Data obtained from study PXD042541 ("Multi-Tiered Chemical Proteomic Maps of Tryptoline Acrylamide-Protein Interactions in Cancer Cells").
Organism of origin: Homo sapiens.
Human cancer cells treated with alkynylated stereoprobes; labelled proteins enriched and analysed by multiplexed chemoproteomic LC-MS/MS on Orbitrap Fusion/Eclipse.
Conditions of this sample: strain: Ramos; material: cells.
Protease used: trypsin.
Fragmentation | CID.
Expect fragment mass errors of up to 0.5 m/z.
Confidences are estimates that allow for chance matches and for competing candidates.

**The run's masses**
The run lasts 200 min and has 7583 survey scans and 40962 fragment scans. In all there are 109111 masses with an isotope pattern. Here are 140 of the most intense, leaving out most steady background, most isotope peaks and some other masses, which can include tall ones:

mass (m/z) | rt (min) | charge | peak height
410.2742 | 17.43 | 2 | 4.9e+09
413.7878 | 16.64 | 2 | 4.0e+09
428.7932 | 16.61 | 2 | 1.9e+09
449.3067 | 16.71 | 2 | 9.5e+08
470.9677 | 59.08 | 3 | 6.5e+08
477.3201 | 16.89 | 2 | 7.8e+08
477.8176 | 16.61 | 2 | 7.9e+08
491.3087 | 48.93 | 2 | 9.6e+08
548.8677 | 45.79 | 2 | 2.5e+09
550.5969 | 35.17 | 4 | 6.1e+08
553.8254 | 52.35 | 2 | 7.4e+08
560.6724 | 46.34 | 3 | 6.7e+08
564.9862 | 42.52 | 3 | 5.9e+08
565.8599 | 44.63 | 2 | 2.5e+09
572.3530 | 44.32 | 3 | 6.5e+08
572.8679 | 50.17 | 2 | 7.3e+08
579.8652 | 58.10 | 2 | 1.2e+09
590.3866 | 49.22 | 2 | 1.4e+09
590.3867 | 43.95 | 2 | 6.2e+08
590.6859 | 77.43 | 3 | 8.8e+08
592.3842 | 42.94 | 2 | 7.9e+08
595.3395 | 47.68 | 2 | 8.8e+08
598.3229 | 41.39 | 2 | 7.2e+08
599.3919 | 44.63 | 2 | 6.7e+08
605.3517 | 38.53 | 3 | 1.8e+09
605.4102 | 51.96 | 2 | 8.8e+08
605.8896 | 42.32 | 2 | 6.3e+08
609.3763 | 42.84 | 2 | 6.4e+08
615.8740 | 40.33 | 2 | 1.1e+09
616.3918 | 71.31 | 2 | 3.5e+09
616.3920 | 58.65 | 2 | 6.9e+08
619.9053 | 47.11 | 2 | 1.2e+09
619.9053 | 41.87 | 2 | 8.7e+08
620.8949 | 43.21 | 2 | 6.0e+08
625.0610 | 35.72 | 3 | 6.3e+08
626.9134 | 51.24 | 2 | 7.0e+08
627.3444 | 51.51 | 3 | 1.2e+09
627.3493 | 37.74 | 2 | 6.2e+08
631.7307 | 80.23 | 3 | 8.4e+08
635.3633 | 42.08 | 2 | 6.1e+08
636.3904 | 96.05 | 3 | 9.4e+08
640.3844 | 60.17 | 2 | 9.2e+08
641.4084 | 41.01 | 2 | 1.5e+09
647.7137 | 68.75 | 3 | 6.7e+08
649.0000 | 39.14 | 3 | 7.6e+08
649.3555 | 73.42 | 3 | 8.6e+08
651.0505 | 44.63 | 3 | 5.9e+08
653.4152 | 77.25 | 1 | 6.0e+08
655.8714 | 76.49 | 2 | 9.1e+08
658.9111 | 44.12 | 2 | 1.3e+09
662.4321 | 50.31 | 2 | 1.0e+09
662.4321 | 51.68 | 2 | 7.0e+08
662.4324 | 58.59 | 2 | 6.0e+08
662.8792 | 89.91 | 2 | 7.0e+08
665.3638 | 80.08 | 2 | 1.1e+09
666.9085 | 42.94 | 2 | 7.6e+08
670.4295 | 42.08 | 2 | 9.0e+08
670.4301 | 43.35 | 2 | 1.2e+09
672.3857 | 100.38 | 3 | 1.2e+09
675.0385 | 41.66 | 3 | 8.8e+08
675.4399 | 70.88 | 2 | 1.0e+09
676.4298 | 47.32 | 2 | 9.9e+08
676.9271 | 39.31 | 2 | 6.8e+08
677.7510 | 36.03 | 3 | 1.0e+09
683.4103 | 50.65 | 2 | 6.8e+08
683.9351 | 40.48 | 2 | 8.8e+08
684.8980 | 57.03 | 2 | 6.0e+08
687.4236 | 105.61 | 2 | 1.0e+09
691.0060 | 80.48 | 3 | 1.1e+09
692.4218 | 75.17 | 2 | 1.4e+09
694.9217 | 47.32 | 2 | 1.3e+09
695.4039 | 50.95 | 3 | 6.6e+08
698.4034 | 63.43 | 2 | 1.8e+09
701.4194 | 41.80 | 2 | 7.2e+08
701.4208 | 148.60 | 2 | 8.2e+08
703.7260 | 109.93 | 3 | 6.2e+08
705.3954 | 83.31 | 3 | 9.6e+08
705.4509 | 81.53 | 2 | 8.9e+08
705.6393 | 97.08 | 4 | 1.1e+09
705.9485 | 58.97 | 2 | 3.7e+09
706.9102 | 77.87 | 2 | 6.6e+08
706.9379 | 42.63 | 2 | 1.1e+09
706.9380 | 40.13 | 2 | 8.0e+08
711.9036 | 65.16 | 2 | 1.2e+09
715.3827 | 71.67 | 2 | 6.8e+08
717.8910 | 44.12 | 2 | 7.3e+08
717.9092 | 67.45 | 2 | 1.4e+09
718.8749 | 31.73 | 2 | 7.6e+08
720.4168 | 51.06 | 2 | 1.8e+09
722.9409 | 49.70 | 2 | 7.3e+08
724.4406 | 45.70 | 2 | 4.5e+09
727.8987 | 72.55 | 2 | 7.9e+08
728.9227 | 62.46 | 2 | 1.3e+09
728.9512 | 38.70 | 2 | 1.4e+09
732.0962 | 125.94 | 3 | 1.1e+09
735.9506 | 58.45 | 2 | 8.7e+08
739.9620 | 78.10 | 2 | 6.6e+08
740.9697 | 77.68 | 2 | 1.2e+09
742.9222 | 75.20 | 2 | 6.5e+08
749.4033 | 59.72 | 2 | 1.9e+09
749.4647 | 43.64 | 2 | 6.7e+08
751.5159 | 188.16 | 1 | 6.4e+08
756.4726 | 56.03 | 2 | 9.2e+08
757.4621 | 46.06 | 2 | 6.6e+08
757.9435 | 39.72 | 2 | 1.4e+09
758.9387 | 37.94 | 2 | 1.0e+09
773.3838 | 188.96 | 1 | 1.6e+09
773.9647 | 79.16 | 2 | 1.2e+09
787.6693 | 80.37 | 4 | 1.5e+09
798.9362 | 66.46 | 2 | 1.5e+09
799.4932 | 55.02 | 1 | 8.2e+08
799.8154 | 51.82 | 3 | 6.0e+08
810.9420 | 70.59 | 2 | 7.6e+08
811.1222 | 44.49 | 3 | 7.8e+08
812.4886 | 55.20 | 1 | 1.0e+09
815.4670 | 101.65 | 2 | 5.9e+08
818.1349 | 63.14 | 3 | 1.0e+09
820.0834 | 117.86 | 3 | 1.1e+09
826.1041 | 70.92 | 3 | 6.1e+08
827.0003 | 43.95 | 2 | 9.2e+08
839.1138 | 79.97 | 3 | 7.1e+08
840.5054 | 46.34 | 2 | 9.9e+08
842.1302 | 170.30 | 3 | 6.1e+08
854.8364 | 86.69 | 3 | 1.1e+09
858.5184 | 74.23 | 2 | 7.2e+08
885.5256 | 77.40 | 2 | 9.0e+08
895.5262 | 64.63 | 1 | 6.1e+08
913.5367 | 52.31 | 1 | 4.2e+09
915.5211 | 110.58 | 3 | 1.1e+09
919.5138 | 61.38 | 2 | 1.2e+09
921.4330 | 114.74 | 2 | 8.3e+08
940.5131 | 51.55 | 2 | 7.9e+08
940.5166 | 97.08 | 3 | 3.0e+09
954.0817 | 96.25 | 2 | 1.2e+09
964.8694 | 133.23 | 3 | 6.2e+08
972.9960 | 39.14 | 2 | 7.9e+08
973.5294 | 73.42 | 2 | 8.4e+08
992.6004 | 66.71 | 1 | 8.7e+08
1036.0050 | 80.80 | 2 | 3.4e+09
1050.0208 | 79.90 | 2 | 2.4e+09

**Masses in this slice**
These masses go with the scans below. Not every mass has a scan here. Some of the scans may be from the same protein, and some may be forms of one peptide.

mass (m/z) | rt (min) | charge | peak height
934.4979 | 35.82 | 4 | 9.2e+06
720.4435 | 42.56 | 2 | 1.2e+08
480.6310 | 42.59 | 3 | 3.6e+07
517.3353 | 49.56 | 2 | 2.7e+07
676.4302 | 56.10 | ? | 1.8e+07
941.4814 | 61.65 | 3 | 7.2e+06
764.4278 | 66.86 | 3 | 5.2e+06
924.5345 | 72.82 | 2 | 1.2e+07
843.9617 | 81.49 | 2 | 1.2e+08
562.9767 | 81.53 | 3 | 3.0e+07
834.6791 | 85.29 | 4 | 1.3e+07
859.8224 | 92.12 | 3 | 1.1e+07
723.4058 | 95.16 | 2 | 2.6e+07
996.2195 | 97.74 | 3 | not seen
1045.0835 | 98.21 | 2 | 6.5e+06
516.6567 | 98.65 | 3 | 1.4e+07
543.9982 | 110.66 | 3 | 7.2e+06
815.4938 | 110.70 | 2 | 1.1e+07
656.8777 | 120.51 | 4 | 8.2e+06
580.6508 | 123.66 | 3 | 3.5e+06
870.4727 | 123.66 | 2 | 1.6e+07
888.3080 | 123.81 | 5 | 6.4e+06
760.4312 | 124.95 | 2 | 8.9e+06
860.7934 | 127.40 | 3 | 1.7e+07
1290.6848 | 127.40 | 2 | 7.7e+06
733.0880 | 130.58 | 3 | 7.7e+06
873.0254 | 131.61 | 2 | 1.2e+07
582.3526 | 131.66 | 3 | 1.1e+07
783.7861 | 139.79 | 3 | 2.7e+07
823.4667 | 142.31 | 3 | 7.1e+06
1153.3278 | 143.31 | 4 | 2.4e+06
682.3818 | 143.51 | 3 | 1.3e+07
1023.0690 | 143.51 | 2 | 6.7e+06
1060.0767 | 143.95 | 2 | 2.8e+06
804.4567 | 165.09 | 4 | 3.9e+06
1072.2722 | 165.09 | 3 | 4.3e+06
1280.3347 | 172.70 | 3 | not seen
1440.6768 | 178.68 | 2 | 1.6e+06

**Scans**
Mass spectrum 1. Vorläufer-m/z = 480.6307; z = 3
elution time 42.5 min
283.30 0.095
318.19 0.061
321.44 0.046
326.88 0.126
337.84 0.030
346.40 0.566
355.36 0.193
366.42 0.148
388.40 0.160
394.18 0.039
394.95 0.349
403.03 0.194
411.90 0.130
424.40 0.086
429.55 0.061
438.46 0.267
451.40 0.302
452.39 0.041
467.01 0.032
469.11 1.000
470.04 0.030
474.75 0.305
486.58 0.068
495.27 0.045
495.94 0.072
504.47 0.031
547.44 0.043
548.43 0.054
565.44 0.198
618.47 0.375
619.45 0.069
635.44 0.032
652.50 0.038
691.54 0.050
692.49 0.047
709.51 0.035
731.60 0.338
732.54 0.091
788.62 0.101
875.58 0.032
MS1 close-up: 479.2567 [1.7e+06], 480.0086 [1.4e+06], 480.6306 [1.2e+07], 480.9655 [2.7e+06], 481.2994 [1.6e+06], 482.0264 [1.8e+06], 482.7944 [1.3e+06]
Rank 1: (tmtpro)-ELALGSNK(tmtpro)
Est. probability: 0.99
Also possible: -
Identified fragments:
y1 451.40
y2 565.44
y2^2+ 283.30
y3 652.50
y3^2+ 326.88
y4 709.51
y4^2+ 355.36
y5^2+ 411.90
b3 618.47
b4 731.60
b4^2+ 366.42
b5 788.62
b5^2+ 394.95
b6 875.58
y2-NH3 548.43
y3-NH3 635.44
y4-H2O^2+ 346.40
y5-H2O^2+ 403.03
b6^2+ or y6-H2O^2+ 438.46
p-H2O^3+ 474.75
y1 iso1 452.39
b3 iso1 619.45
b4 iso1 732.54

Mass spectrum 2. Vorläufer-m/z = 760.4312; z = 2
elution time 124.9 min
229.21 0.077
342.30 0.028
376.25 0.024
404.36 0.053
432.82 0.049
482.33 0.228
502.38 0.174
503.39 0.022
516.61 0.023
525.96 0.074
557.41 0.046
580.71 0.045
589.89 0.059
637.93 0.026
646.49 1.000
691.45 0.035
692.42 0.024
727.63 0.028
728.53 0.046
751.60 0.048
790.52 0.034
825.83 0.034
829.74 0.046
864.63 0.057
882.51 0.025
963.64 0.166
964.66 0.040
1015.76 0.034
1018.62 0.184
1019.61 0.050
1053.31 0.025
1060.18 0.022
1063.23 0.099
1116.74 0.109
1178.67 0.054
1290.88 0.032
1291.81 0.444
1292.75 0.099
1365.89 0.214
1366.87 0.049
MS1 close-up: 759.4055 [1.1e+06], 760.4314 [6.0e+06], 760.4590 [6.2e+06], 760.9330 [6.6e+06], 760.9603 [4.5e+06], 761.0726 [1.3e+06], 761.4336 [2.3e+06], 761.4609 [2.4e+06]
Rank 1: (tmtpro)-SGC(cam)ALAVSQLPL
Est. probability: 0.90
Also possible: -
Identified fragments:
y2 229.21
y3 342.30
y5 557.41
y7 727.63
b6 864.63
b7 963.64
b9 1178.67
b10 1291.81
p-H2O^2+ 751.60
b7 iso1 964.66
b10 iso1 1292.75

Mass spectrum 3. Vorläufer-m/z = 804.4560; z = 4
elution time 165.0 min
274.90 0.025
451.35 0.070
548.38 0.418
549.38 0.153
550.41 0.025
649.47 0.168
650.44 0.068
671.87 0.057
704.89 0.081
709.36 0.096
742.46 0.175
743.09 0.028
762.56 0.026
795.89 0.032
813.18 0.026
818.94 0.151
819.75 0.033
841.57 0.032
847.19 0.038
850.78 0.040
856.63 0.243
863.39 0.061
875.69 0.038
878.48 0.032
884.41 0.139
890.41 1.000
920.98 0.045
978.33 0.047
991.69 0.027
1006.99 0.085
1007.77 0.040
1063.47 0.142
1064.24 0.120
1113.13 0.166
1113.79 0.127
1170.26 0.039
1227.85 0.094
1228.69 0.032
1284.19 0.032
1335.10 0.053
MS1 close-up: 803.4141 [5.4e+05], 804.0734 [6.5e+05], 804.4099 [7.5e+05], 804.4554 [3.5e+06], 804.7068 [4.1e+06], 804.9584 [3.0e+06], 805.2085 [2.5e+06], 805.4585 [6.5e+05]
Rank 1: (tmtpro)-K(tmtpro)LIDSLEWMDDGLVNDITPK(tmtpro)
Est. probability: 0.99
Also possible: -
Identified fragments:
y1 451.35
y2 548.38
y2^2+ 274.90
y3 649.47
y4 762.56
y6 991.69
b2 850.78
b7^2+ 704.89
b11^2+ 978.33
b12^2+ 1006.99
b13^2+ 1063.47
y2 iso1 549.38
y3 iso1 650.44

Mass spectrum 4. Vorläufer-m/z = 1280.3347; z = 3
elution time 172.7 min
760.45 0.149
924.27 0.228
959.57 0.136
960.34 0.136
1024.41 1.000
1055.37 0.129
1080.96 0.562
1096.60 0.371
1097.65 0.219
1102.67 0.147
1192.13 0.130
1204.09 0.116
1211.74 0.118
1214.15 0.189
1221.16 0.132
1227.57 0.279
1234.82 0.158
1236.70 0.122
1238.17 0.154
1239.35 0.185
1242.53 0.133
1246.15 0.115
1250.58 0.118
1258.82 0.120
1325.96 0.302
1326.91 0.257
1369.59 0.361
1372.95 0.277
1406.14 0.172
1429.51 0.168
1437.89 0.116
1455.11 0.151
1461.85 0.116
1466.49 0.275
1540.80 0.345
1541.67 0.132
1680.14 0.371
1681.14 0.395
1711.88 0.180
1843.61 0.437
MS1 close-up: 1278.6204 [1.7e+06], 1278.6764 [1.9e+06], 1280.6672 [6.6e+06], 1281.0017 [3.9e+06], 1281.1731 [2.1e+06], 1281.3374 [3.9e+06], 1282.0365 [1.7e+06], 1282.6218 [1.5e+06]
Rank 1: (tmtpro)-ILNDVQDRFEVNVAELPEEIDISTYIEQSR
Est. probability: 0.90
Also possible: -
Identified fragments:
y9 1096.60
y10 1211.74
y14 1680.14
y23^2+ 1369.59
b4 760.45
b7 1102.67
b8 1258.82
b13^2+ 924.27
b15^2+ 1024.41
b16^2+ 1080.96
b14^2+ or a6 959.57
y9 iso1 1097.65
y14 iso1 1681.14

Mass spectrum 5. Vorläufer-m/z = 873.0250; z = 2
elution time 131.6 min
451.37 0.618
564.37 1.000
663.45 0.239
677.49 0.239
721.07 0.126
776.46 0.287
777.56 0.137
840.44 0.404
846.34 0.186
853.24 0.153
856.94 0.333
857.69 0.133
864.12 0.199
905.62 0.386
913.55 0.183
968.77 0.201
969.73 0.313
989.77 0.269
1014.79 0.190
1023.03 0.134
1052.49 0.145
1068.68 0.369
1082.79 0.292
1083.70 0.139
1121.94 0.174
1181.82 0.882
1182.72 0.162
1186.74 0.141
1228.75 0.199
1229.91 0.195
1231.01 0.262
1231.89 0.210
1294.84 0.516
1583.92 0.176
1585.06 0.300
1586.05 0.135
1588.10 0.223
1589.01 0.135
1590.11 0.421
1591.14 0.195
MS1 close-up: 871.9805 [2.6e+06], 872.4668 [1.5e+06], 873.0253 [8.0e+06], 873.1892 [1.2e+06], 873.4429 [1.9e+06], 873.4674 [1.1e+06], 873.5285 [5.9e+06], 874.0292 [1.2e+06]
Rank 1: (tmtpro)-SGDVIEYLLK(tmtpro)
Est. probability: 0.99
Also possible: -
Identified fragments:
y1 451.37
y3 677.49
y4 840.44
y5 969.73
y6 1082.79
y7 1181.82
b4 663.45
b5 776.46
b6 905.62
b7 1068.68
b9 1294.84
b3 or y2 564.37
p-H2O^2+ 864.12
b5 iso1 777.56
y6 iso1 1083.70
y7 iso1 1182.72

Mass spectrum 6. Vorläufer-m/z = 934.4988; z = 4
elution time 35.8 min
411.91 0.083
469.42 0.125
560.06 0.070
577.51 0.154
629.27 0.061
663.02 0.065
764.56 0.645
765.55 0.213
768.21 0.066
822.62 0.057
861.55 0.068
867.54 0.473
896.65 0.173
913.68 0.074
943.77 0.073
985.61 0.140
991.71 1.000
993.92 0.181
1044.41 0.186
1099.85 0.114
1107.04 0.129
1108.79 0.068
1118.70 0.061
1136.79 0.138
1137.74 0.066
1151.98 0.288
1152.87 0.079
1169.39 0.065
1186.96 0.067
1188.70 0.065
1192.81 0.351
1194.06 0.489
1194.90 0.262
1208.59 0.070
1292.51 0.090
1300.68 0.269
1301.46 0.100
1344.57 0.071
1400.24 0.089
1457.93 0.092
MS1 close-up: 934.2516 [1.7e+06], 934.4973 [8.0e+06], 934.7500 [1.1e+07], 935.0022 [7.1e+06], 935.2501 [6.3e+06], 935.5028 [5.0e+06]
Rank 1: (tmtpro)-LSSGDPSTSPSLSQTTPSK(tmtpro)DTDDQSRK(tmtpro)
Est. probability: 0.90
Also possible: -
Identified fragments:
y4 822.62
y4^2+ 411.91
y5^2+ 469.42
y7^2+ 577.51
y12^2+ 993.92
y13^2+ 1044.41
y15^2+ 1151.98
y15^3+ 768.21
y16^2+ 1208.59
y18^2+ 1300.68
y18^3+ 867.54
b5 764.56
b6 861.55
b9-H2O 1118.70
b5 iso1 765.55

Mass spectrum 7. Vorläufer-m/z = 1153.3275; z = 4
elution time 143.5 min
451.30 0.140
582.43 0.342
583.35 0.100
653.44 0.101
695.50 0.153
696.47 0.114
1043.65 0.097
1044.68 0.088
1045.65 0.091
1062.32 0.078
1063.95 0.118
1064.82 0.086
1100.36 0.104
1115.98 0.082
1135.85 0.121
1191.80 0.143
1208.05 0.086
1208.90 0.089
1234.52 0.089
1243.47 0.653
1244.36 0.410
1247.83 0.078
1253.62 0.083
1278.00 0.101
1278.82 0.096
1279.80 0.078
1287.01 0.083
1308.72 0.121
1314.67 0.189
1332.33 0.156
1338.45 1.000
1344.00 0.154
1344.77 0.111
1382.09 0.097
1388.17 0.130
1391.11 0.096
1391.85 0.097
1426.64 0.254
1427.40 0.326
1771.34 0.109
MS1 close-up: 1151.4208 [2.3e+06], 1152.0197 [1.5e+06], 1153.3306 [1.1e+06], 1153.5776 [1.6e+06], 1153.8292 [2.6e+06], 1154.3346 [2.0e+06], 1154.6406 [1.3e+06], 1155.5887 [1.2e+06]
Rank 1: (tmtpro)-GEAYEPLAWNPEESTGGPHSAPPTAPSPFLFSETTAMK(tmtpro)
Est. probability: 0.60
Also possible: -
Identified fragments:
y1 451.30
y2 582.43
y3 653.44
y17^2+ 1063.95
b8 1135.85
b20^2+ 1208.05
b21^2+ 1243.47
b24^2+ 1391.11
b25^2+ 1426.64
y9-NH3 1314.67
b21-H2O^2+ or b21-NH3^2+ 1234.52
b24-H2O^2+ or b24-NH3^2+ 1382.09
y2 iso1 583.35

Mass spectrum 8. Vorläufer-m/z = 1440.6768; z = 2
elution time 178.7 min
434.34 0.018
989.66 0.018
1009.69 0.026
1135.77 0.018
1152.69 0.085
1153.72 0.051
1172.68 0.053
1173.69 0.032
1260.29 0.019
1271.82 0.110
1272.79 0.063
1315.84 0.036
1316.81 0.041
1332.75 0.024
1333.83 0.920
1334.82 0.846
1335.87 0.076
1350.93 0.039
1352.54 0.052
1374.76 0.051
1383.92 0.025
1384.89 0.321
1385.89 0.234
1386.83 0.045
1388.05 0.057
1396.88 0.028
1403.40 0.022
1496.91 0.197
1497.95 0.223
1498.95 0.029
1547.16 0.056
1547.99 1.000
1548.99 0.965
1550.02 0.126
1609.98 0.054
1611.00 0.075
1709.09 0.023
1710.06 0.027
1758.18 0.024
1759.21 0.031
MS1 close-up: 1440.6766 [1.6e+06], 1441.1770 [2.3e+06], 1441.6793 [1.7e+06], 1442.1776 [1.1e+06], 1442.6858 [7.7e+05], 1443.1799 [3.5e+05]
Rank 1: (tmtpro)-EPSMMEYVLYPLDLYNDSAYY
Est. probability: 0.90
Also possible: -
Identified fragments:
y11 1333.83
y12 1496.91
y13 1609.98
y14 1709.09
b6 1009.69
b7 1172.68
b8 1271.82
b9 1384.89
b10 1547.99
b12 1758.18
y11-H2O 1315.84
y11-NH3 1316.81
b7 iso1 1173.69
b8 iso1 1272.79
y11 iso1 1334.82
b9 iso1 1385.89
y12 iso1 1497.95
b10 iso1 1548.99
y14 iso1 1710.06
b12 iso1 1759.21

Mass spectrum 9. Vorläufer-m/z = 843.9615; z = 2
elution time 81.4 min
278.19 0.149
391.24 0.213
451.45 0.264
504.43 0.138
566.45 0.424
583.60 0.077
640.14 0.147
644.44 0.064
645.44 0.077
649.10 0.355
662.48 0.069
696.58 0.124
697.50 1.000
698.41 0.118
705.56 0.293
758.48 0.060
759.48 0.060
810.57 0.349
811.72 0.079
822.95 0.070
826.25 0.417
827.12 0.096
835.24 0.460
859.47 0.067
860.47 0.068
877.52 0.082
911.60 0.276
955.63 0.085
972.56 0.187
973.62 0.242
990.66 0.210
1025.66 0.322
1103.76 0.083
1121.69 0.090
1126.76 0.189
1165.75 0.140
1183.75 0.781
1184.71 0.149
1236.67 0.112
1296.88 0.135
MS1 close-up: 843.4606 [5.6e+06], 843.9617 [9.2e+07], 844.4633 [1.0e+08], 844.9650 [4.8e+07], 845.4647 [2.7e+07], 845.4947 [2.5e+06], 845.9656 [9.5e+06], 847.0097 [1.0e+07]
Rank 1: YNILGTNTIMDK(tmtpro)
Est. probability: 0.99
Also possible: -
Identified fragments:
y1 451.45
y2 566.45
y3 697.50
y4 810.57
y5 911.60
y6 1025.66
y7 1126.76
y8 1183.75
y9 1296.88
y9^2+ 649.10
y10^2+ 705.56
b2 278.19
b3 391.24
b4 504.43
b6 662.48
b8 877.52
b9 990.66
b10 1121.69
b11 1236.67
y8-H2O 1165.75
y8-H2O^2+ 583.60
y9-H2O^2+ 640.14
y10-H2O^2+ 696.58
b6-H2O 644.44
b6-NH3 645.44
b7-H2O 758.48
b7-NH3 759.48
b8-H2O 859.47
b8-NH3 860.47
b9-H2O 972.56
b9-NH3 973.62
b10-H2O 1103.76
p-H2O^2+ 835.24
y3 iso1 698.41
y4 iso1 811.72
y8 iso1 1184.71

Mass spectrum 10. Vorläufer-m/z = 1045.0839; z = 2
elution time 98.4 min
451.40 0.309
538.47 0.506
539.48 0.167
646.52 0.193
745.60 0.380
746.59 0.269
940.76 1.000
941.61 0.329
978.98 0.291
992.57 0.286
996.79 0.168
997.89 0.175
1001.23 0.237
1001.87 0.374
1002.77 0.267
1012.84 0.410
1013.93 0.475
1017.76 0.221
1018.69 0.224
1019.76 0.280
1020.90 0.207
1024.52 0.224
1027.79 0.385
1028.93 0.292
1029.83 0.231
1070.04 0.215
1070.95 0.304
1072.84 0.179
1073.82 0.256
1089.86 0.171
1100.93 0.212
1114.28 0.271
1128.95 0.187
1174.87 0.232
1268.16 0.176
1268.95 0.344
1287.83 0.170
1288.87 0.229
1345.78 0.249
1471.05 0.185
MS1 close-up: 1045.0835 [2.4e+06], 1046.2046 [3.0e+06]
Rank 1: (tmtpro)-DLLVQQASQC(triox)LSK(tmtpro)
Est. probability: 0.85
Also possible: -
Identified fragments:
y1 451.40
y2 538.47
y6 1017.76
b3 646.52
b4 745.60
b6 1001.87
b7 1072.84
b9 1287.83
y2 iso1 539.48
b6 iso1 1002.77

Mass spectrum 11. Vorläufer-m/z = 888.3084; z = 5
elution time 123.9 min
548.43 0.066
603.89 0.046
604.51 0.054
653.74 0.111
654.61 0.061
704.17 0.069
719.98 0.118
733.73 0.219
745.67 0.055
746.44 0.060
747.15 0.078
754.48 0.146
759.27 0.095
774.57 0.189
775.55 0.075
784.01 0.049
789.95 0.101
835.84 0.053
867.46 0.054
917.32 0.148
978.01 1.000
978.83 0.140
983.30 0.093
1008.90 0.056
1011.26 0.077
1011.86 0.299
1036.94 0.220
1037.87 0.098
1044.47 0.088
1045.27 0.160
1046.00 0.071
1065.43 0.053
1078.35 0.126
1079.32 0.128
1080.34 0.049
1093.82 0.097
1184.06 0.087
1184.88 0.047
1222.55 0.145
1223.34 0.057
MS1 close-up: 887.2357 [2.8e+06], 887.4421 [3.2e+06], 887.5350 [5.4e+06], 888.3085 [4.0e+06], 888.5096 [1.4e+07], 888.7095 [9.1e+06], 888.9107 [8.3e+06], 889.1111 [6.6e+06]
Rank 1: TLLPHDPTADVFVTPAEEK(tmtpro)PIEIQWVK(tmtpro)PEPK(tmtpro)
Est. probability: 0.90
Also possible: -
Identified fragments:
y2 548.43
y4 774.57
y5^2+ 603.89
y12^2+ 1036.94
y17^3+ 978.01
b14^2+ 754.48
b19^2+ 1184.06
b25^3+ 1045.27
y19^3+ or b10-NH3 1044.47
y4 iso1 775.55

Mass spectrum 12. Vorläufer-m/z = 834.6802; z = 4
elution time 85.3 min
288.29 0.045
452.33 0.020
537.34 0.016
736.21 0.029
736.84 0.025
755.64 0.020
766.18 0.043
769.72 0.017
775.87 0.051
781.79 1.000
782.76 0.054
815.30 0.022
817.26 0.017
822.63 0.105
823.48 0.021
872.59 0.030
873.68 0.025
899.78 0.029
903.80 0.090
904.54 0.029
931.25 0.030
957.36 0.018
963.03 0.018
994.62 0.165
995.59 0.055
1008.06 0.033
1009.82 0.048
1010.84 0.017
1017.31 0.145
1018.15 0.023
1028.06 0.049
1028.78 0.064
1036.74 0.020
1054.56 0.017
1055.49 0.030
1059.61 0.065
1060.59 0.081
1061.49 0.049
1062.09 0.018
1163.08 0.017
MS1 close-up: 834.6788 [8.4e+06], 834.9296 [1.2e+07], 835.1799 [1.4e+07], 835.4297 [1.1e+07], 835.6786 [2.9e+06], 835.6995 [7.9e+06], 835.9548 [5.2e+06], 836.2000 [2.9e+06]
Rank 1: (tmtpro)-FLAADGDPARPDGSWTFAQRPTEQELR
Est. probability: 0.90
Also possible: -
Identified fragments:
y2 288.29
y7 872.59
y8 1028.78
y15^2+ 903.80
y17^2+ 1009.82
y20^3+ 781.79
b5 822.63
b7 994.62
b12^2+ 766.18
b25^3+ 1017.31
b5 iso1 823.48
b7 iso1 995.59

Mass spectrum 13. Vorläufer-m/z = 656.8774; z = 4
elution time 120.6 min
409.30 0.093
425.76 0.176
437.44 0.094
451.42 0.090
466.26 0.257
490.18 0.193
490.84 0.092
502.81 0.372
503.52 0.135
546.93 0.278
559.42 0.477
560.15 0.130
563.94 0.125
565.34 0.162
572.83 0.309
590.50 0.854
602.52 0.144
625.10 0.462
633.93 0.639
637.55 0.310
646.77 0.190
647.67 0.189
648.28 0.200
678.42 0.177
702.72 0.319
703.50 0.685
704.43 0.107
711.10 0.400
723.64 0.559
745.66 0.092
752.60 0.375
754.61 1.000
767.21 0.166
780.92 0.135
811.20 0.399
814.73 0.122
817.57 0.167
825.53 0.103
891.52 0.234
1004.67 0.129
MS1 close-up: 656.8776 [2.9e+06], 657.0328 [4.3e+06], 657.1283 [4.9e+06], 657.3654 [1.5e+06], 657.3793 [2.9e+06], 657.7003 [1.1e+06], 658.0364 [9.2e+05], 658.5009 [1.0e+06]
Rank 1: (tmtpro)-AELGTDLLSQLSLEDQK(tmtpro)R
Est. probability: 0.99
Also possible: -
Identified fragments:
y4^2+ 425.76
y6^2+ 546.93
y9^2+ 711.10
y10^2+ 754.61
y10^3+ 503.52
y11^2+ 811.20
b6 891.52
b11^2+ 723.64
b12^2+ 767.21
b13-H2O^2+ 814.73
a3 or y7^2+ 590.50

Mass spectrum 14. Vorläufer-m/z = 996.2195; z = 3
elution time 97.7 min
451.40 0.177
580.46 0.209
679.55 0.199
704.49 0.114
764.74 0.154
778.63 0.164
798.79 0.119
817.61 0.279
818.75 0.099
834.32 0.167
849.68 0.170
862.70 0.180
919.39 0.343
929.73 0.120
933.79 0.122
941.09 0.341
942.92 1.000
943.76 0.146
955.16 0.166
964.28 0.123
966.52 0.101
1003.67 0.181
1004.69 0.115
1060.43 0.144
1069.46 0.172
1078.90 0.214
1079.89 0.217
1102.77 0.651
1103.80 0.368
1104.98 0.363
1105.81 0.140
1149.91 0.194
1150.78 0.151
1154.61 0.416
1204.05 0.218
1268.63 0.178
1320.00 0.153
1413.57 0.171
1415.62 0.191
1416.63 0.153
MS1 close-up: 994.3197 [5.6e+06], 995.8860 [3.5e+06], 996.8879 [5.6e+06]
Rank 1: none found

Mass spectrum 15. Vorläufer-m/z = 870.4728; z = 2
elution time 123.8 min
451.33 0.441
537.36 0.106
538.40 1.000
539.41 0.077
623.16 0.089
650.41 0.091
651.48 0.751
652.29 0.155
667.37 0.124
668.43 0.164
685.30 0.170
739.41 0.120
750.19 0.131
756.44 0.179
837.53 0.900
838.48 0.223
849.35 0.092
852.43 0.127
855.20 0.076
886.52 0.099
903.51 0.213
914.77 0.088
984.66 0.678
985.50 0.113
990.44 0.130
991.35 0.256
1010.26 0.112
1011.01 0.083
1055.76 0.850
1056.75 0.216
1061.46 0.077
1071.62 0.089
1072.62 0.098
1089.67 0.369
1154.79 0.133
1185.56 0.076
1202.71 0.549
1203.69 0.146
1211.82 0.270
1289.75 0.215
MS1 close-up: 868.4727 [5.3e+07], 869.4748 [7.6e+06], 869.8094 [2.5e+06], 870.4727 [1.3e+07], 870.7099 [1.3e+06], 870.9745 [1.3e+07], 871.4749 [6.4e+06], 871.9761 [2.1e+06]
Rank 1: NGEDLGVAFWISK(tmtpro)
Est. probability: 0.99
Also possible: -
Identified fragments:
y1 451.33
y2 538.40
y3 651.48
y4 837.53
y5 984.66
y6 1055.76
y7 1154.79
y8 1211.82
b7 685.30
b8 756.44
b9 903.51
b10 1089.67
b11 1202.71
b12 1289.75
b7-H2O 667.37
b7-NH3 668.43
b8-NH3 739.41
b9-NH3 886.52
b10-H2O 1071.62
b10-NH3 1072.62
b11-NH3 1185.56
a10 1061.46
y2 iso1 539.41
y3 iso1 652.29
y4 iso1 838.48
y5 iso1 985.50
y6 iso1 1056.75
b11 iso1 1203.69

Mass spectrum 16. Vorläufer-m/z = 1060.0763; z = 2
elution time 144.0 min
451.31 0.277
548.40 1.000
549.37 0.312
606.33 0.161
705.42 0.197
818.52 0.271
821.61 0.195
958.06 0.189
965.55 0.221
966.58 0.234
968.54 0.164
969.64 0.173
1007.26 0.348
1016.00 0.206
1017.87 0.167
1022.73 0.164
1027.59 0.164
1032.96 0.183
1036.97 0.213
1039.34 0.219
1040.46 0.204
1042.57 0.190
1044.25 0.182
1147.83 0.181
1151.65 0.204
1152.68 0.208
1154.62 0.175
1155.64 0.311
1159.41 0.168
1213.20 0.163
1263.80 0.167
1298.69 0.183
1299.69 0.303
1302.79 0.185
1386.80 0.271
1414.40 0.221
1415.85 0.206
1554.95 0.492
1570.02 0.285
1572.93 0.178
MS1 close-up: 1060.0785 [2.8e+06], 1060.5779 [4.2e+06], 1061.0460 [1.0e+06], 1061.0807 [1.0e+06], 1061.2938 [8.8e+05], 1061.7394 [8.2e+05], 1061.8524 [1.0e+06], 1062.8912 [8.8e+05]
Rank 1: (tmtpro)-GDEVIFGEFSWPK(tmtpro)
Est. probability: 0.99
Also possible: -
Identified fragments:
y1 451.31
y2 548.40
y4 821.61
y5 968.54
y7 1154.62
b3 606.33
b4 705.42
b5 818.52
b6 965.55
b7 1022.73
b8 1151.65
b9 1298.69
y2 iso1 549.37

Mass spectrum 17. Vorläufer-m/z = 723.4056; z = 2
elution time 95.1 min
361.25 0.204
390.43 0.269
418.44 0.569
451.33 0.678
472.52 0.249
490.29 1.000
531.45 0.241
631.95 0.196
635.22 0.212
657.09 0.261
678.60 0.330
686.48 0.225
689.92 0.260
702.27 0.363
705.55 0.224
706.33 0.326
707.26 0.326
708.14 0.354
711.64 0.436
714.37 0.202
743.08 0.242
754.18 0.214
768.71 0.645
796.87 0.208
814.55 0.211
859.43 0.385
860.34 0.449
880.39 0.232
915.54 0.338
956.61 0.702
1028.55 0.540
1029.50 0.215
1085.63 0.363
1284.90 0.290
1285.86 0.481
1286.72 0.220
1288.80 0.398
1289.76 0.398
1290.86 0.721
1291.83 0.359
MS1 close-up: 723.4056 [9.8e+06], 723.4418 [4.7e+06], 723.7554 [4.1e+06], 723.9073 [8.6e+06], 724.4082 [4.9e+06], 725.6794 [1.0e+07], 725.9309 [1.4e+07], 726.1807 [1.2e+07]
Rank 1: (tmtpro)-LLFYDEVSR
Est. probability: 0.99
Also possible: -
Identified fragments:
y3 361.25
y4 490.29
y7 915.54
y8 1028.55
b1 418.44
b2 531.45
b3 678.60
b5 956.61
b6 1085.63
a1 390.43
p-H2O^2+ 714.37
y8 iso1 1029.50

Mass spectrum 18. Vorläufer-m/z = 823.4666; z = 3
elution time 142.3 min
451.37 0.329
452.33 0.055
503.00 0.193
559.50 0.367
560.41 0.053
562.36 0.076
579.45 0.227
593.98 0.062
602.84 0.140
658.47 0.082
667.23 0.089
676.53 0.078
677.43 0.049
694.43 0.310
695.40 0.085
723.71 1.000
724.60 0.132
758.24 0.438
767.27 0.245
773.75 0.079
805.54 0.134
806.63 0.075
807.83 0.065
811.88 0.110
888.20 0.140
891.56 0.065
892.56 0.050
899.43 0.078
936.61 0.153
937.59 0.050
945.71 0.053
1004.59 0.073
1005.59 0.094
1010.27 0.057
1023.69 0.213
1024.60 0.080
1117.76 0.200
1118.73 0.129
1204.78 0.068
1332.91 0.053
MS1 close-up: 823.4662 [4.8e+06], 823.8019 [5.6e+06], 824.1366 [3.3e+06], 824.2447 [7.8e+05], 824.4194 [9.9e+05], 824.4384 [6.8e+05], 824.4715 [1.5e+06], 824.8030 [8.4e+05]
Compared with scan 13, this peptide measures about 156.10 Da lighter. The peaks in common include scan 13's b6, b11^2+ and b12^2+.
Rank 1: (tmtpro)-AELGTDLLSQLSLEDQK(tmtpro)
Est. probability: 0.99
Also possible: -
Identified fragments:
y1 451.37
y2 579.45
y3 694.43
y5 936.61
y6 1023.69
b6 891.56
b7 1004.59
b7^2+ 503.00
b8 1117.76
b8^2+ 559.50
b9 1204.78
b9^2+ 602.84
b10 1332.91
b10^2+ 667.23
b11^2+ 723.71
b12^2+ 767.27
b14^2+ 888.20
b15^2+ 945.71
y2-NH3 562.36
y4-H2O 805.54
y6-H2O 1005.59
b9-H2O^2+ 593.98
b12-H2O^2+ 758.24
y1 iso1 452.33
y3 iso1 695.40
y4-H2O iso1 806.63
y5 iso1 937.59
y6 iso1 1024.60

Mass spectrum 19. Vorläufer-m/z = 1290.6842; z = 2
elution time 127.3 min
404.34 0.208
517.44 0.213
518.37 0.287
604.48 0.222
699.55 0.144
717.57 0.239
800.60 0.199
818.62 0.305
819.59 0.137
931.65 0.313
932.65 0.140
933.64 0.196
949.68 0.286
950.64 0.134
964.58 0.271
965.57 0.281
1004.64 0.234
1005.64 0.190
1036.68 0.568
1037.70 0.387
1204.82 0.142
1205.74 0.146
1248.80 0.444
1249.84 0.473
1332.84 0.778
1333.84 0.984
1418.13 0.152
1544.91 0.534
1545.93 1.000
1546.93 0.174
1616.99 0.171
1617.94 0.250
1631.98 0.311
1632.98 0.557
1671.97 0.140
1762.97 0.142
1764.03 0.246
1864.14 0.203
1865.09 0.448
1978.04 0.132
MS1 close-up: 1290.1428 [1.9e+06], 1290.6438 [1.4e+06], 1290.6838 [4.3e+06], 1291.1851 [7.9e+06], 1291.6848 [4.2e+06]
Rank 1: (tmtpro)-VLSLTMSPDGATVASAAADETLR
Est. probability: 0.99
Also possible: -
Identified fragments:
y4 518.37
y9 933.64
y10 1004.64
y12 1204.82
y14 1332.84
y16 1544.91
y17 1631.98
y18 1762.97
y19 1864.14
b1 404.34
b2 517.44
b3 604.48
b4 717.57
b5 818.62
b6 949.68
b7 1036.68
b9 1248.80
b4-H2O 699.55
b5-H2O 800.60
b6-H2O 931.65
b5 iso1 819.59
b6-H2O iso1 932.65
b6 iso1 950.64
y10 iso1 1005.64
b7 iso1 1037.70

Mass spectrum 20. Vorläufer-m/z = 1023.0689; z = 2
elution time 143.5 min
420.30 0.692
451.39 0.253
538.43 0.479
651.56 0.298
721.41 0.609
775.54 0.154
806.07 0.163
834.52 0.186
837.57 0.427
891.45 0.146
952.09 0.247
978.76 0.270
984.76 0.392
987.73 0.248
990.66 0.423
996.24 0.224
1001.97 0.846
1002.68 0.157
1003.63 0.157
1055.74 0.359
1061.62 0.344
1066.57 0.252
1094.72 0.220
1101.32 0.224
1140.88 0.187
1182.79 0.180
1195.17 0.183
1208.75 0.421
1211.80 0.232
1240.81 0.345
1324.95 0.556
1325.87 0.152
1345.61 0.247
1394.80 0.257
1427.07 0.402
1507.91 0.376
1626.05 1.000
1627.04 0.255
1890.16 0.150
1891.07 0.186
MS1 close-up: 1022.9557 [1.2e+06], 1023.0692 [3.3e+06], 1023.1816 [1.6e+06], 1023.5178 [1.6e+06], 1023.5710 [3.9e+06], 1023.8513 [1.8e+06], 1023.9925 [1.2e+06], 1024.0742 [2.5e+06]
Against scan 15, this peptide measures about 305.19 Da heavier. Recurring here: scan 15's y1, y2, y3, y4, y5, y6 and y8. Shifted by that mass: scan 15's b7 to 990.66, b8 to 1061.62, b9 to 1208.75, b10 to 1394.80, b11 to 1507.91.
Rank 1: (tmtpro)-N(deam)GEDLGVAFWISK(tmtpro)
Est. probability: 0.98
Also possible: -
Identified fragments:
y1 451.39
y2 538.43
y3 651.56
y4 837.57
y5 984.76
y6 1055.74
y8 1211.80
y9 1324.95
y12 1626.05
b1 420.30
b4 721.41
b5 834.52
b6 891.45
b7 990.66
b8 1061.62
b9 1208.75
b10 1394.80
b11 1507.91
y9 iso1 1325.87
y12 iso1 1627.04

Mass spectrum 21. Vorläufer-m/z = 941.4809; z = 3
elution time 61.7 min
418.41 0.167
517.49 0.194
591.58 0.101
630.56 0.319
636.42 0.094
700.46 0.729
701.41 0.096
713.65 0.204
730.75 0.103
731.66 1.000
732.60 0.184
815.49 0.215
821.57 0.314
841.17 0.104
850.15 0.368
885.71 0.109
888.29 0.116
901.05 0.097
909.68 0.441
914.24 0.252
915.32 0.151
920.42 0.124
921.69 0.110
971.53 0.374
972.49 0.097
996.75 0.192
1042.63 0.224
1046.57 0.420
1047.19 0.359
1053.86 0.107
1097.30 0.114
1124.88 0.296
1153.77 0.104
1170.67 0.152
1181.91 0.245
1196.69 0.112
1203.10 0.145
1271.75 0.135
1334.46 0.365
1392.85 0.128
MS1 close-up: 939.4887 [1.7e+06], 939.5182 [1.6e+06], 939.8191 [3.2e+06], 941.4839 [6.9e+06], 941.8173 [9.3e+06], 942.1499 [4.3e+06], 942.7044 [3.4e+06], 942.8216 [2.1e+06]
Rank 1: (tmtpro)-LVLTPPAGAGPSGETGAAGVDGGC(cam)GGRH
Est. probability: 0.99
Also possible: -
Identified fragments:
y7 700.46
y8 815.49
y10 971.53
y11 1042.63
y13 1170.67
y14 1271.75
y14^2+ 636.42
y18^2+ 821.57
y19^2+ 850.15
y20^2+ 885.71
y21^2+ 914.24
y24^2+ 1046.57
y25^2+ 1097.30
y26^2+ 1153.77
y27^2+ 1203.10
b1 418.41
b2 517.49
b3 630.56
b4 731.66
b7 996.75
b8 1053.86
b9 1124.88
b10 1181.91
b10^2+ 591.58
b27^2+ 1334.46
y19-H2O^2+ 841.17
b4-H2O 713.65
y7 iso1 701.41
b4 iso1 732.60
y10 iso1 972.49

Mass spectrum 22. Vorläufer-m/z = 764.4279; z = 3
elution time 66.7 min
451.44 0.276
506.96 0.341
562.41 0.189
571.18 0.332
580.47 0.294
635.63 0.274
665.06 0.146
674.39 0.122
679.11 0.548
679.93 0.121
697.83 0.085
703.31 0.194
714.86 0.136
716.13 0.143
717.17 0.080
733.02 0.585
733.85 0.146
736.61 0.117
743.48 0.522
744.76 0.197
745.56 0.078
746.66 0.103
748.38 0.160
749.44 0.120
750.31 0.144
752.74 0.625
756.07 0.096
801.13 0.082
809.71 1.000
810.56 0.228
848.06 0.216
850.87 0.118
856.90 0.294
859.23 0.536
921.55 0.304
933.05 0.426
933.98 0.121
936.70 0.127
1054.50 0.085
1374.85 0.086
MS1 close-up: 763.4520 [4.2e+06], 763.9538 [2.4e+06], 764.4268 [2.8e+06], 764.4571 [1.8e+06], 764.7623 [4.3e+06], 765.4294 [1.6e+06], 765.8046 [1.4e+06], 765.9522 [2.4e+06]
Rank 1: ALDQFVNFSEQK(tmtpro)EK(tmtpro)
Est. probability: 0.99
Also possible: -
Identified fragments:
y1 451.44
y2 580.47
y3^2+ 506.96
y4^2+ 571.18
y5^2+ 635.63
y6^2+ 679.11
y7^2+ 752.74
y8^2+ 809.71
y9^2+ 859.23
y11^3+ 665.06
y12^2+ 1054.50
y12^3+ 703.31
b6 674.39
b12^2+ 856.90
y2-H2O 562.41
y7-H2O^2+ 743.48

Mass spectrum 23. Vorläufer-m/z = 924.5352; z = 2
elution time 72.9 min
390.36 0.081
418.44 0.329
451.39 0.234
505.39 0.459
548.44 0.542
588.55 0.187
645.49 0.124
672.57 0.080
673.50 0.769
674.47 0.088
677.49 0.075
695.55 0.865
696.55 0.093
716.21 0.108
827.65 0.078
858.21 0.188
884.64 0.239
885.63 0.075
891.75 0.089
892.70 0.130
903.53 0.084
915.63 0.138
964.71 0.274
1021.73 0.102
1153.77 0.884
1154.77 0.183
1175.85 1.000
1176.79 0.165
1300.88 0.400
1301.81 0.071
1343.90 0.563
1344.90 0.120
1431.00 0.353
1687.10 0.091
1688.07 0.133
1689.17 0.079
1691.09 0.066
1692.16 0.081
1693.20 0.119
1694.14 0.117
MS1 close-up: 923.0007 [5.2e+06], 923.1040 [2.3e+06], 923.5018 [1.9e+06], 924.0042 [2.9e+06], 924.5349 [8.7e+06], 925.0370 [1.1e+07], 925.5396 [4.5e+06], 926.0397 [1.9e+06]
Rank 1: (tmtpro)-LSPAPGGPGDFPK(tmtpro)
Est. probability: 0.99
Also possible: -
Identified fragments:
y1 451.39
y2 548.44
y3 695.55
y6 964.71
y7 1021.73
y9 1175.85
y9^2+ 588.55
y11 1343.90
y11^2+ 672.57
y12 1431.00
y12^2+ 716.21
b1 418.44
b2 505.39
b4 673.50
b6 827.65
b7 884.64
b10 1153.77
b11 1300.88
y3-H2O 677.49
a1 390.36
a4 645.49
p-H2O^2+ 915.63
b4 iso1 674.47
y3 iso1 696.55
b7 iso1 885.63
b10 iso1 1154.77
y9 iso1 1176.79
b11 iso1 1301.81
y11 iso1 1344.90

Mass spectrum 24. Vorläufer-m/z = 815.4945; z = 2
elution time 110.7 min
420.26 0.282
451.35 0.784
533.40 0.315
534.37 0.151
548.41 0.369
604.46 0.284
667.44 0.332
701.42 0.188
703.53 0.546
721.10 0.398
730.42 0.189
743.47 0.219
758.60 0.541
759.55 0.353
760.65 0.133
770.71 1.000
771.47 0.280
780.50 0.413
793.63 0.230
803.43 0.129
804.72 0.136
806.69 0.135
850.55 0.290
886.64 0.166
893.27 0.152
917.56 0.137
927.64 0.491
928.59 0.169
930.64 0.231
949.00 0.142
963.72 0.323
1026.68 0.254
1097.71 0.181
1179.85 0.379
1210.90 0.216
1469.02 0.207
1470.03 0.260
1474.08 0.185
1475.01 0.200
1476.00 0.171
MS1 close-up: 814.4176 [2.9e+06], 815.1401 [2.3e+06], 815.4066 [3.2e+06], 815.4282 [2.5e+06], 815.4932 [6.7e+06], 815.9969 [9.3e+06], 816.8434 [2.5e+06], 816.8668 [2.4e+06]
Rank 1: (tmtpro)-DIAVFITDK(tmtpro)
Est. probability: 0.99
Also possible: -
Identified fragments:
y1 451.35
y3 667.44
y4 780.50
y5 927.64
y6 1026.68
y7 1097.71
y8 1210.90
b1 420.26
b2 533.40
b3 604.46
b4 703.53
b5 850.55
b6 963.72
b8 1179.85
y2-H2O 548.41
p-H2O^2+ 806.69
b2 iso1 534.37
y5 iso1 928.59

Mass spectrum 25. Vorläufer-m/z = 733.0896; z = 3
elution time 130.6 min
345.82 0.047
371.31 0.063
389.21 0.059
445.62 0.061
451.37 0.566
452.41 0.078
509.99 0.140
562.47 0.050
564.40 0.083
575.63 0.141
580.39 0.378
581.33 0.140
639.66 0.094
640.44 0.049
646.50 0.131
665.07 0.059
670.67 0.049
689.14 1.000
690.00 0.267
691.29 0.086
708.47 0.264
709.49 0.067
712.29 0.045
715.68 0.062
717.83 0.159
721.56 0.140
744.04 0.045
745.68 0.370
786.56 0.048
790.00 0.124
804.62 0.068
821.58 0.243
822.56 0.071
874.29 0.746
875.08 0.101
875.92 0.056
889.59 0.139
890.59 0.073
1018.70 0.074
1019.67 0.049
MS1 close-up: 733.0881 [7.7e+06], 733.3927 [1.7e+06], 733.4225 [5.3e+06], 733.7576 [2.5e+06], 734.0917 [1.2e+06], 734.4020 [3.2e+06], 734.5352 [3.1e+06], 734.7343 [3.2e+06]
Rank 1: (tmtpro)-DIISGVEMQVLQEK(tmtpro)
Est. probability: 0.99
Also possible: -
Identified fragments:
y1 451.37
y2 580.39
y3 708.47
y4 821.58
b3 646.50
b7 1018.70
b7^2+ 509.99
b8^2+ 575.63
b9^2+ 639.66
b10^2+ 689.14
b11^2+ 745.68
b13^2+ 874.29
y2-H2O 562.47
y4-NH3 804.62
b6 or y13^2+ 889.59
y1 iso1 452.41
y2 iso1 581.33
y3 iso1 709.49
y4 iso1 822.56
b7 iso1 1019.67

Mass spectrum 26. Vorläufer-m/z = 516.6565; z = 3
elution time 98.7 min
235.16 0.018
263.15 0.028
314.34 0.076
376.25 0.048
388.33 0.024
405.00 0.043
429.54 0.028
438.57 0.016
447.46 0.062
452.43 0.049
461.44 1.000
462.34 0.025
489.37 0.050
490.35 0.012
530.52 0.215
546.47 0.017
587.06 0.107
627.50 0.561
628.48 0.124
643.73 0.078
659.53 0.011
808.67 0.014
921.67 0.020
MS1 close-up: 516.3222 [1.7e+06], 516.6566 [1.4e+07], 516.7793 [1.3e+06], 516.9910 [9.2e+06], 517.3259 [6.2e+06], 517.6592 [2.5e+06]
Rank 1: DFLLK(tmtpro)PELLR
Est. probability: 0.99
Also possible: -
Identified fragments:
y5 627.50
y5^2+ 314.34
y7^2+ 587.06
y8^2+ 643.73
y8^3+ 429.54
b2 263.15
b3 376.25
b4 489.37
b5 921.67
b5^2+ 461.44
b5-H2O^2+ 452.43
a2 235.16
y6^2+ or y4 530.52
b4 iso1 490.35
y5 iso1 628.48

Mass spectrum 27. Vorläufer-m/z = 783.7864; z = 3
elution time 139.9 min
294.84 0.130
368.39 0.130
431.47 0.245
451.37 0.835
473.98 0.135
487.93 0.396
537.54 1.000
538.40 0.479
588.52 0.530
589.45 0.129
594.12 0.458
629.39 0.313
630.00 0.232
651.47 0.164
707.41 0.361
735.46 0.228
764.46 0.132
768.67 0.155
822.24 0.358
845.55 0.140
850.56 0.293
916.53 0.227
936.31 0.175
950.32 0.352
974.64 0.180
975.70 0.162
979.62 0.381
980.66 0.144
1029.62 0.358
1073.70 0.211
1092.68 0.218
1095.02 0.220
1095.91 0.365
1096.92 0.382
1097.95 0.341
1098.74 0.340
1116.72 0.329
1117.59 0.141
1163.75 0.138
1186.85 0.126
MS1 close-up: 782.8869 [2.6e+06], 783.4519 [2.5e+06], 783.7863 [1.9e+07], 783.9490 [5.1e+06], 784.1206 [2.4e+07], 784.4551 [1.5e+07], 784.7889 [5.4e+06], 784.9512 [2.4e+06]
Rank 1: (tmtpro)-SSLDGPIVLAIEDFHK(tmtpro)
Est. probability: 0.99
Also possible: -
Identified fragments:
y1 451.37
y2 588.52
y2^2+ 294.84
y3 735.46
y3^2+ 368.39
y4 850.56
y5 979.62
y6 1092.68
y7 1163.75
y12^2+ 822.24
y14^2+ 936.31
b4 707.41
b5 764.46
b6^2+ 431.47
b7 974.64
b8 1073.70
b8^2+ 537.54
b9 1186.85
b9^2+ 594.12
b10^2+ 629.39
b15^2+ 950.32
y2 iso1 589.45
y5 iso1 980.66

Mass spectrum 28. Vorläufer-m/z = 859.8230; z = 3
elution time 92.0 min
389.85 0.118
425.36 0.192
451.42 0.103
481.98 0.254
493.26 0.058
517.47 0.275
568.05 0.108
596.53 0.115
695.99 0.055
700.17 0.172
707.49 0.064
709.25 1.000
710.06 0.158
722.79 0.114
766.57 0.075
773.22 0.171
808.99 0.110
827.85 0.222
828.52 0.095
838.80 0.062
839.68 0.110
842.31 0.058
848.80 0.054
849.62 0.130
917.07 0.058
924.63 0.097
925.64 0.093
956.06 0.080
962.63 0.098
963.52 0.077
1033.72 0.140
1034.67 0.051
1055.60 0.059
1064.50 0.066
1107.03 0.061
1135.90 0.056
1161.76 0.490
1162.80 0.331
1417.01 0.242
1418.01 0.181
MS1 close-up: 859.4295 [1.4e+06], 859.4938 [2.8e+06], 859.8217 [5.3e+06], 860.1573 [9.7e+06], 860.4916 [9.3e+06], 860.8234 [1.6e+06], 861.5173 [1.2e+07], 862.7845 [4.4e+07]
Rank 1: (tmtpro)-SVSEAALAQPQGPLGTDSLK(tmtpro)
Est. probability: 0.99
Also possible: -
Identified fragments:
y1 451.42
y4 766.57
y6 924.63
y8^2+ 568.05
y9^2+ 596.53
y11 1417.01
y11^2+ 709.25
y12^2+ 773.22
b4 707.49
b5^2+ 389.85
b7 962.63
b7^2+ 481.98
b8 1033.72
b8^2+ 517.47
b9 1161.76
b12^2+ 722.79
b14^2+ 827.85
b19^2+ 1064.50
y11-H2O^2+ 700.17
b6^2+ or y5-H2O^2+ 425.36
b6 or y5-H2O 849.62
b8 iso1 1034.67
b9 iso1 1162.80
y11 iso1 1418.01

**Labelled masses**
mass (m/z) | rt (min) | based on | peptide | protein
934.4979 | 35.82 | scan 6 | (tmtpro)-LSSGDPSTSPSLSQTTPSK(tmtpro)DTDDQSRK(tmtpro) | EYA3
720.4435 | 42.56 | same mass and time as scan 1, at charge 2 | (tmtpro)-ELALGSNK(tmtpro) | RNH1
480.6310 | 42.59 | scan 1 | (tmtpro)-ELALGSNK(tmtpro) | RNH1
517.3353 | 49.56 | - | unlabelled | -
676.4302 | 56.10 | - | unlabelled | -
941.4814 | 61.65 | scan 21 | (tmtpro)-LVLTPPAGAGPSGETGAAGVDGGC(cam)GGRH | LIPE
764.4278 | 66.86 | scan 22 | ALDQFVNFSEQK(tmtpro)EK(tmtpro) | SMC3
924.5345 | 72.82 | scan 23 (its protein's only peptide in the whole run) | (tmtpro)-LSPAPGGPGDFPK(tmtpro) | MEF2B (rests on one peptide)
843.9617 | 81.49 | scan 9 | YNILGTNTIMDK(tmtpro) | HNRNPU
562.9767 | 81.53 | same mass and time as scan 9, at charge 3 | YNILGTNTIMDK(tmtpro) | HNRNPU
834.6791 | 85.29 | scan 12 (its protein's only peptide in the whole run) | (tmtpro)-FLAADGDPARPDGSWTFAQRPTEQELR | ABT1 (rests on one peptide)
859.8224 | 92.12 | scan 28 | (tmtpro)-SVSEAALAQPQGPLGTDSLK(tmtpro) | LIPE
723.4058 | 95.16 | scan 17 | (tmtpro)-LLFYDEVSR | STK11IP
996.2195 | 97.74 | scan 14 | unlabelled | -
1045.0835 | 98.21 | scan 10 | (tmtpro)-DLLVQQASQC(triox)LSK(tmtpro) | HNRNPUL2
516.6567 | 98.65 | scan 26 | DFLLK(tmtpro)PELLR | DDX39A (or a close relative)
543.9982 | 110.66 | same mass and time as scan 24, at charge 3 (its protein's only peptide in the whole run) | (tmtpro)-DIAVFITDK(tmtpro) | NOP9 (rests on one peptide)
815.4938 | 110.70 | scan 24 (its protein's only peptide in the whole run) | (tmtpro)-DIAVFITDK(tmtpro) | NOP9 (rests on one peptide)
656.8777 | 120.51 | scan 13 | (tmtpro)-AELGTDLLSQLSLEDQK(tmtpro)R | SMC3
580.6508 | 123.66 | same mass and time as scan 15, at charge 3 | NGEDLGVAFWISK(tmtpro) | HNRNPUL2
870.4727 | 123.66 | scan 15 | NGEDLGVAFWISK(tmtpro) | HNRNPUL2
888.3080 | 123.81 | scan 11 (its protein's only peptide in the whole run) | TLLPHDPTADVFVTPAEEK(tmtpro)PIEIQWVK(tmtpro)PEPK(tmtpro) | BRIX1 (rests on one peptide)
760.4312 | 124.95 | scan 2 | (tmtpro)-SGC(cam)ALAVSQLPL | PIDD1
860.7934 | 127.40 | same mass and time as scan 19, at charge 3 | (tmtpro)-VLSLTMSPDGATVASAAADETLR | CDC20
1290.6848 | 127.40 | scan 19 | (tmtpro)-VLSLTMSPDGATVASAAADETLR | CDC20
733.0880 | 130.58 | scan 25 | (tmtpro)-DIISGVEMQVLQEK(tmtpro) | VARS2
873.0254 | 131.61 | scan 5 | (tmtpro)-SGDVIEYLLK(tmtpro) | VARS2
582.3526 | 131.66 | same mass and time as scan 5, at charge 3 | (tmtpro)-SGDVIEYLLK(tmtpro) | VARS2
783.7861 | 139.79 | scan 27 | (tmtpro)-SSLDGPIVLAIEDFHK(tmtpro) | CYFIP2
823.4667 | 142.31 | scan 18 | (tmtpro)-AELGTDLLSQLSLEDQK(tmtpro) | SMC3
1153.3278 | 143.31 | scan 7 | (tmtpro)-GEAYEPLAWNPEESTGGPHSAPPTAPSPFLFSETTAMK(tmtpro) (uncertain) | TNFAIP3, if the peptide is right
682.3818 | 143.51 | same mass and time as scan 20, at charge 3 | (tmtpro)-N(deam)GEDLGVAFWISK(tmtpro) | HNRNPUL2
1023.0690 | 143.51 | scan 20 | (tmtpro)-N(deam)GEDLGVAFWISK(tmtpro) | HNRNPUL2
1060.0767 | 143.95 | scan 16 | (tmtpro)-GDEVIFGEFSWPK(tmtpro) | CDC73
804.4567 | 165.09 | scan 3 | (tmtpro)-K(tmtpro)LIDSLEWMDDGLVNDITPK(tmtpro) | FAR1
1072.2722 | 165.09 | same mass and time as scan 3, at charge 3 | (tmtpro)-K(tmtpro)LIDSLEWMDDGLVNDITPK(tmtpro) | FAR1
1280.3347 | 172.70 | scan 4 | (tmtpro)-ILNDVQDRFEVNVAELPEEIDISTYIEQSR | DDX39A
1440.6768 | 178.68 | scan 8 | (tmtpro)-EPSMMEYVLYPLDLYNDSAYY | CYFIP2

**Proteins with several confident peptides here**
- Scans 4 and 26: 2 peptides of ATP-dependent RNA helicase DDX39A (DDX39A, O00148). These scans cover residues 48-57 and 398-427 of its 427 residues. 1 of the peptides could also come from a close relative.
- Scans 5 and 25: 2 peptides of Valine--tRNA ligase, mitochondrial (VARS2, Q5ST30). These scans cover residues 468-477 and 671-684 of its 1063 residues.
- Scans 8 and 27: 2 peptides of Cytoplasmic FMR1-interacting protein 2 (CYFIP2, Q96F07). These scans cover residues 606-621 and 681-701 of its 1278 residues.
- Scans 10, 15 and 20: 2 peptides of Heterogeneous nuclear ribonucleoprotein U-like protein 2 (HNRNPUL2, Q1KMD3). These scans cover residues 379-391 and 509-521 of its 747 residues.
- Scans 13, 18 and 22: 3 peptides of Structural maintenance of chromosomes protein 3 (SMC3, Q9UQE7). These scans cover residues 779-796 and 986-999 of its 1217 residues.
- Scans 21 and 28: 2 peptides of Hormone-sensitive lipase (LIPE, Q05469). These scans cover residues 853-872 and 1049-1076 of its 1076 residues.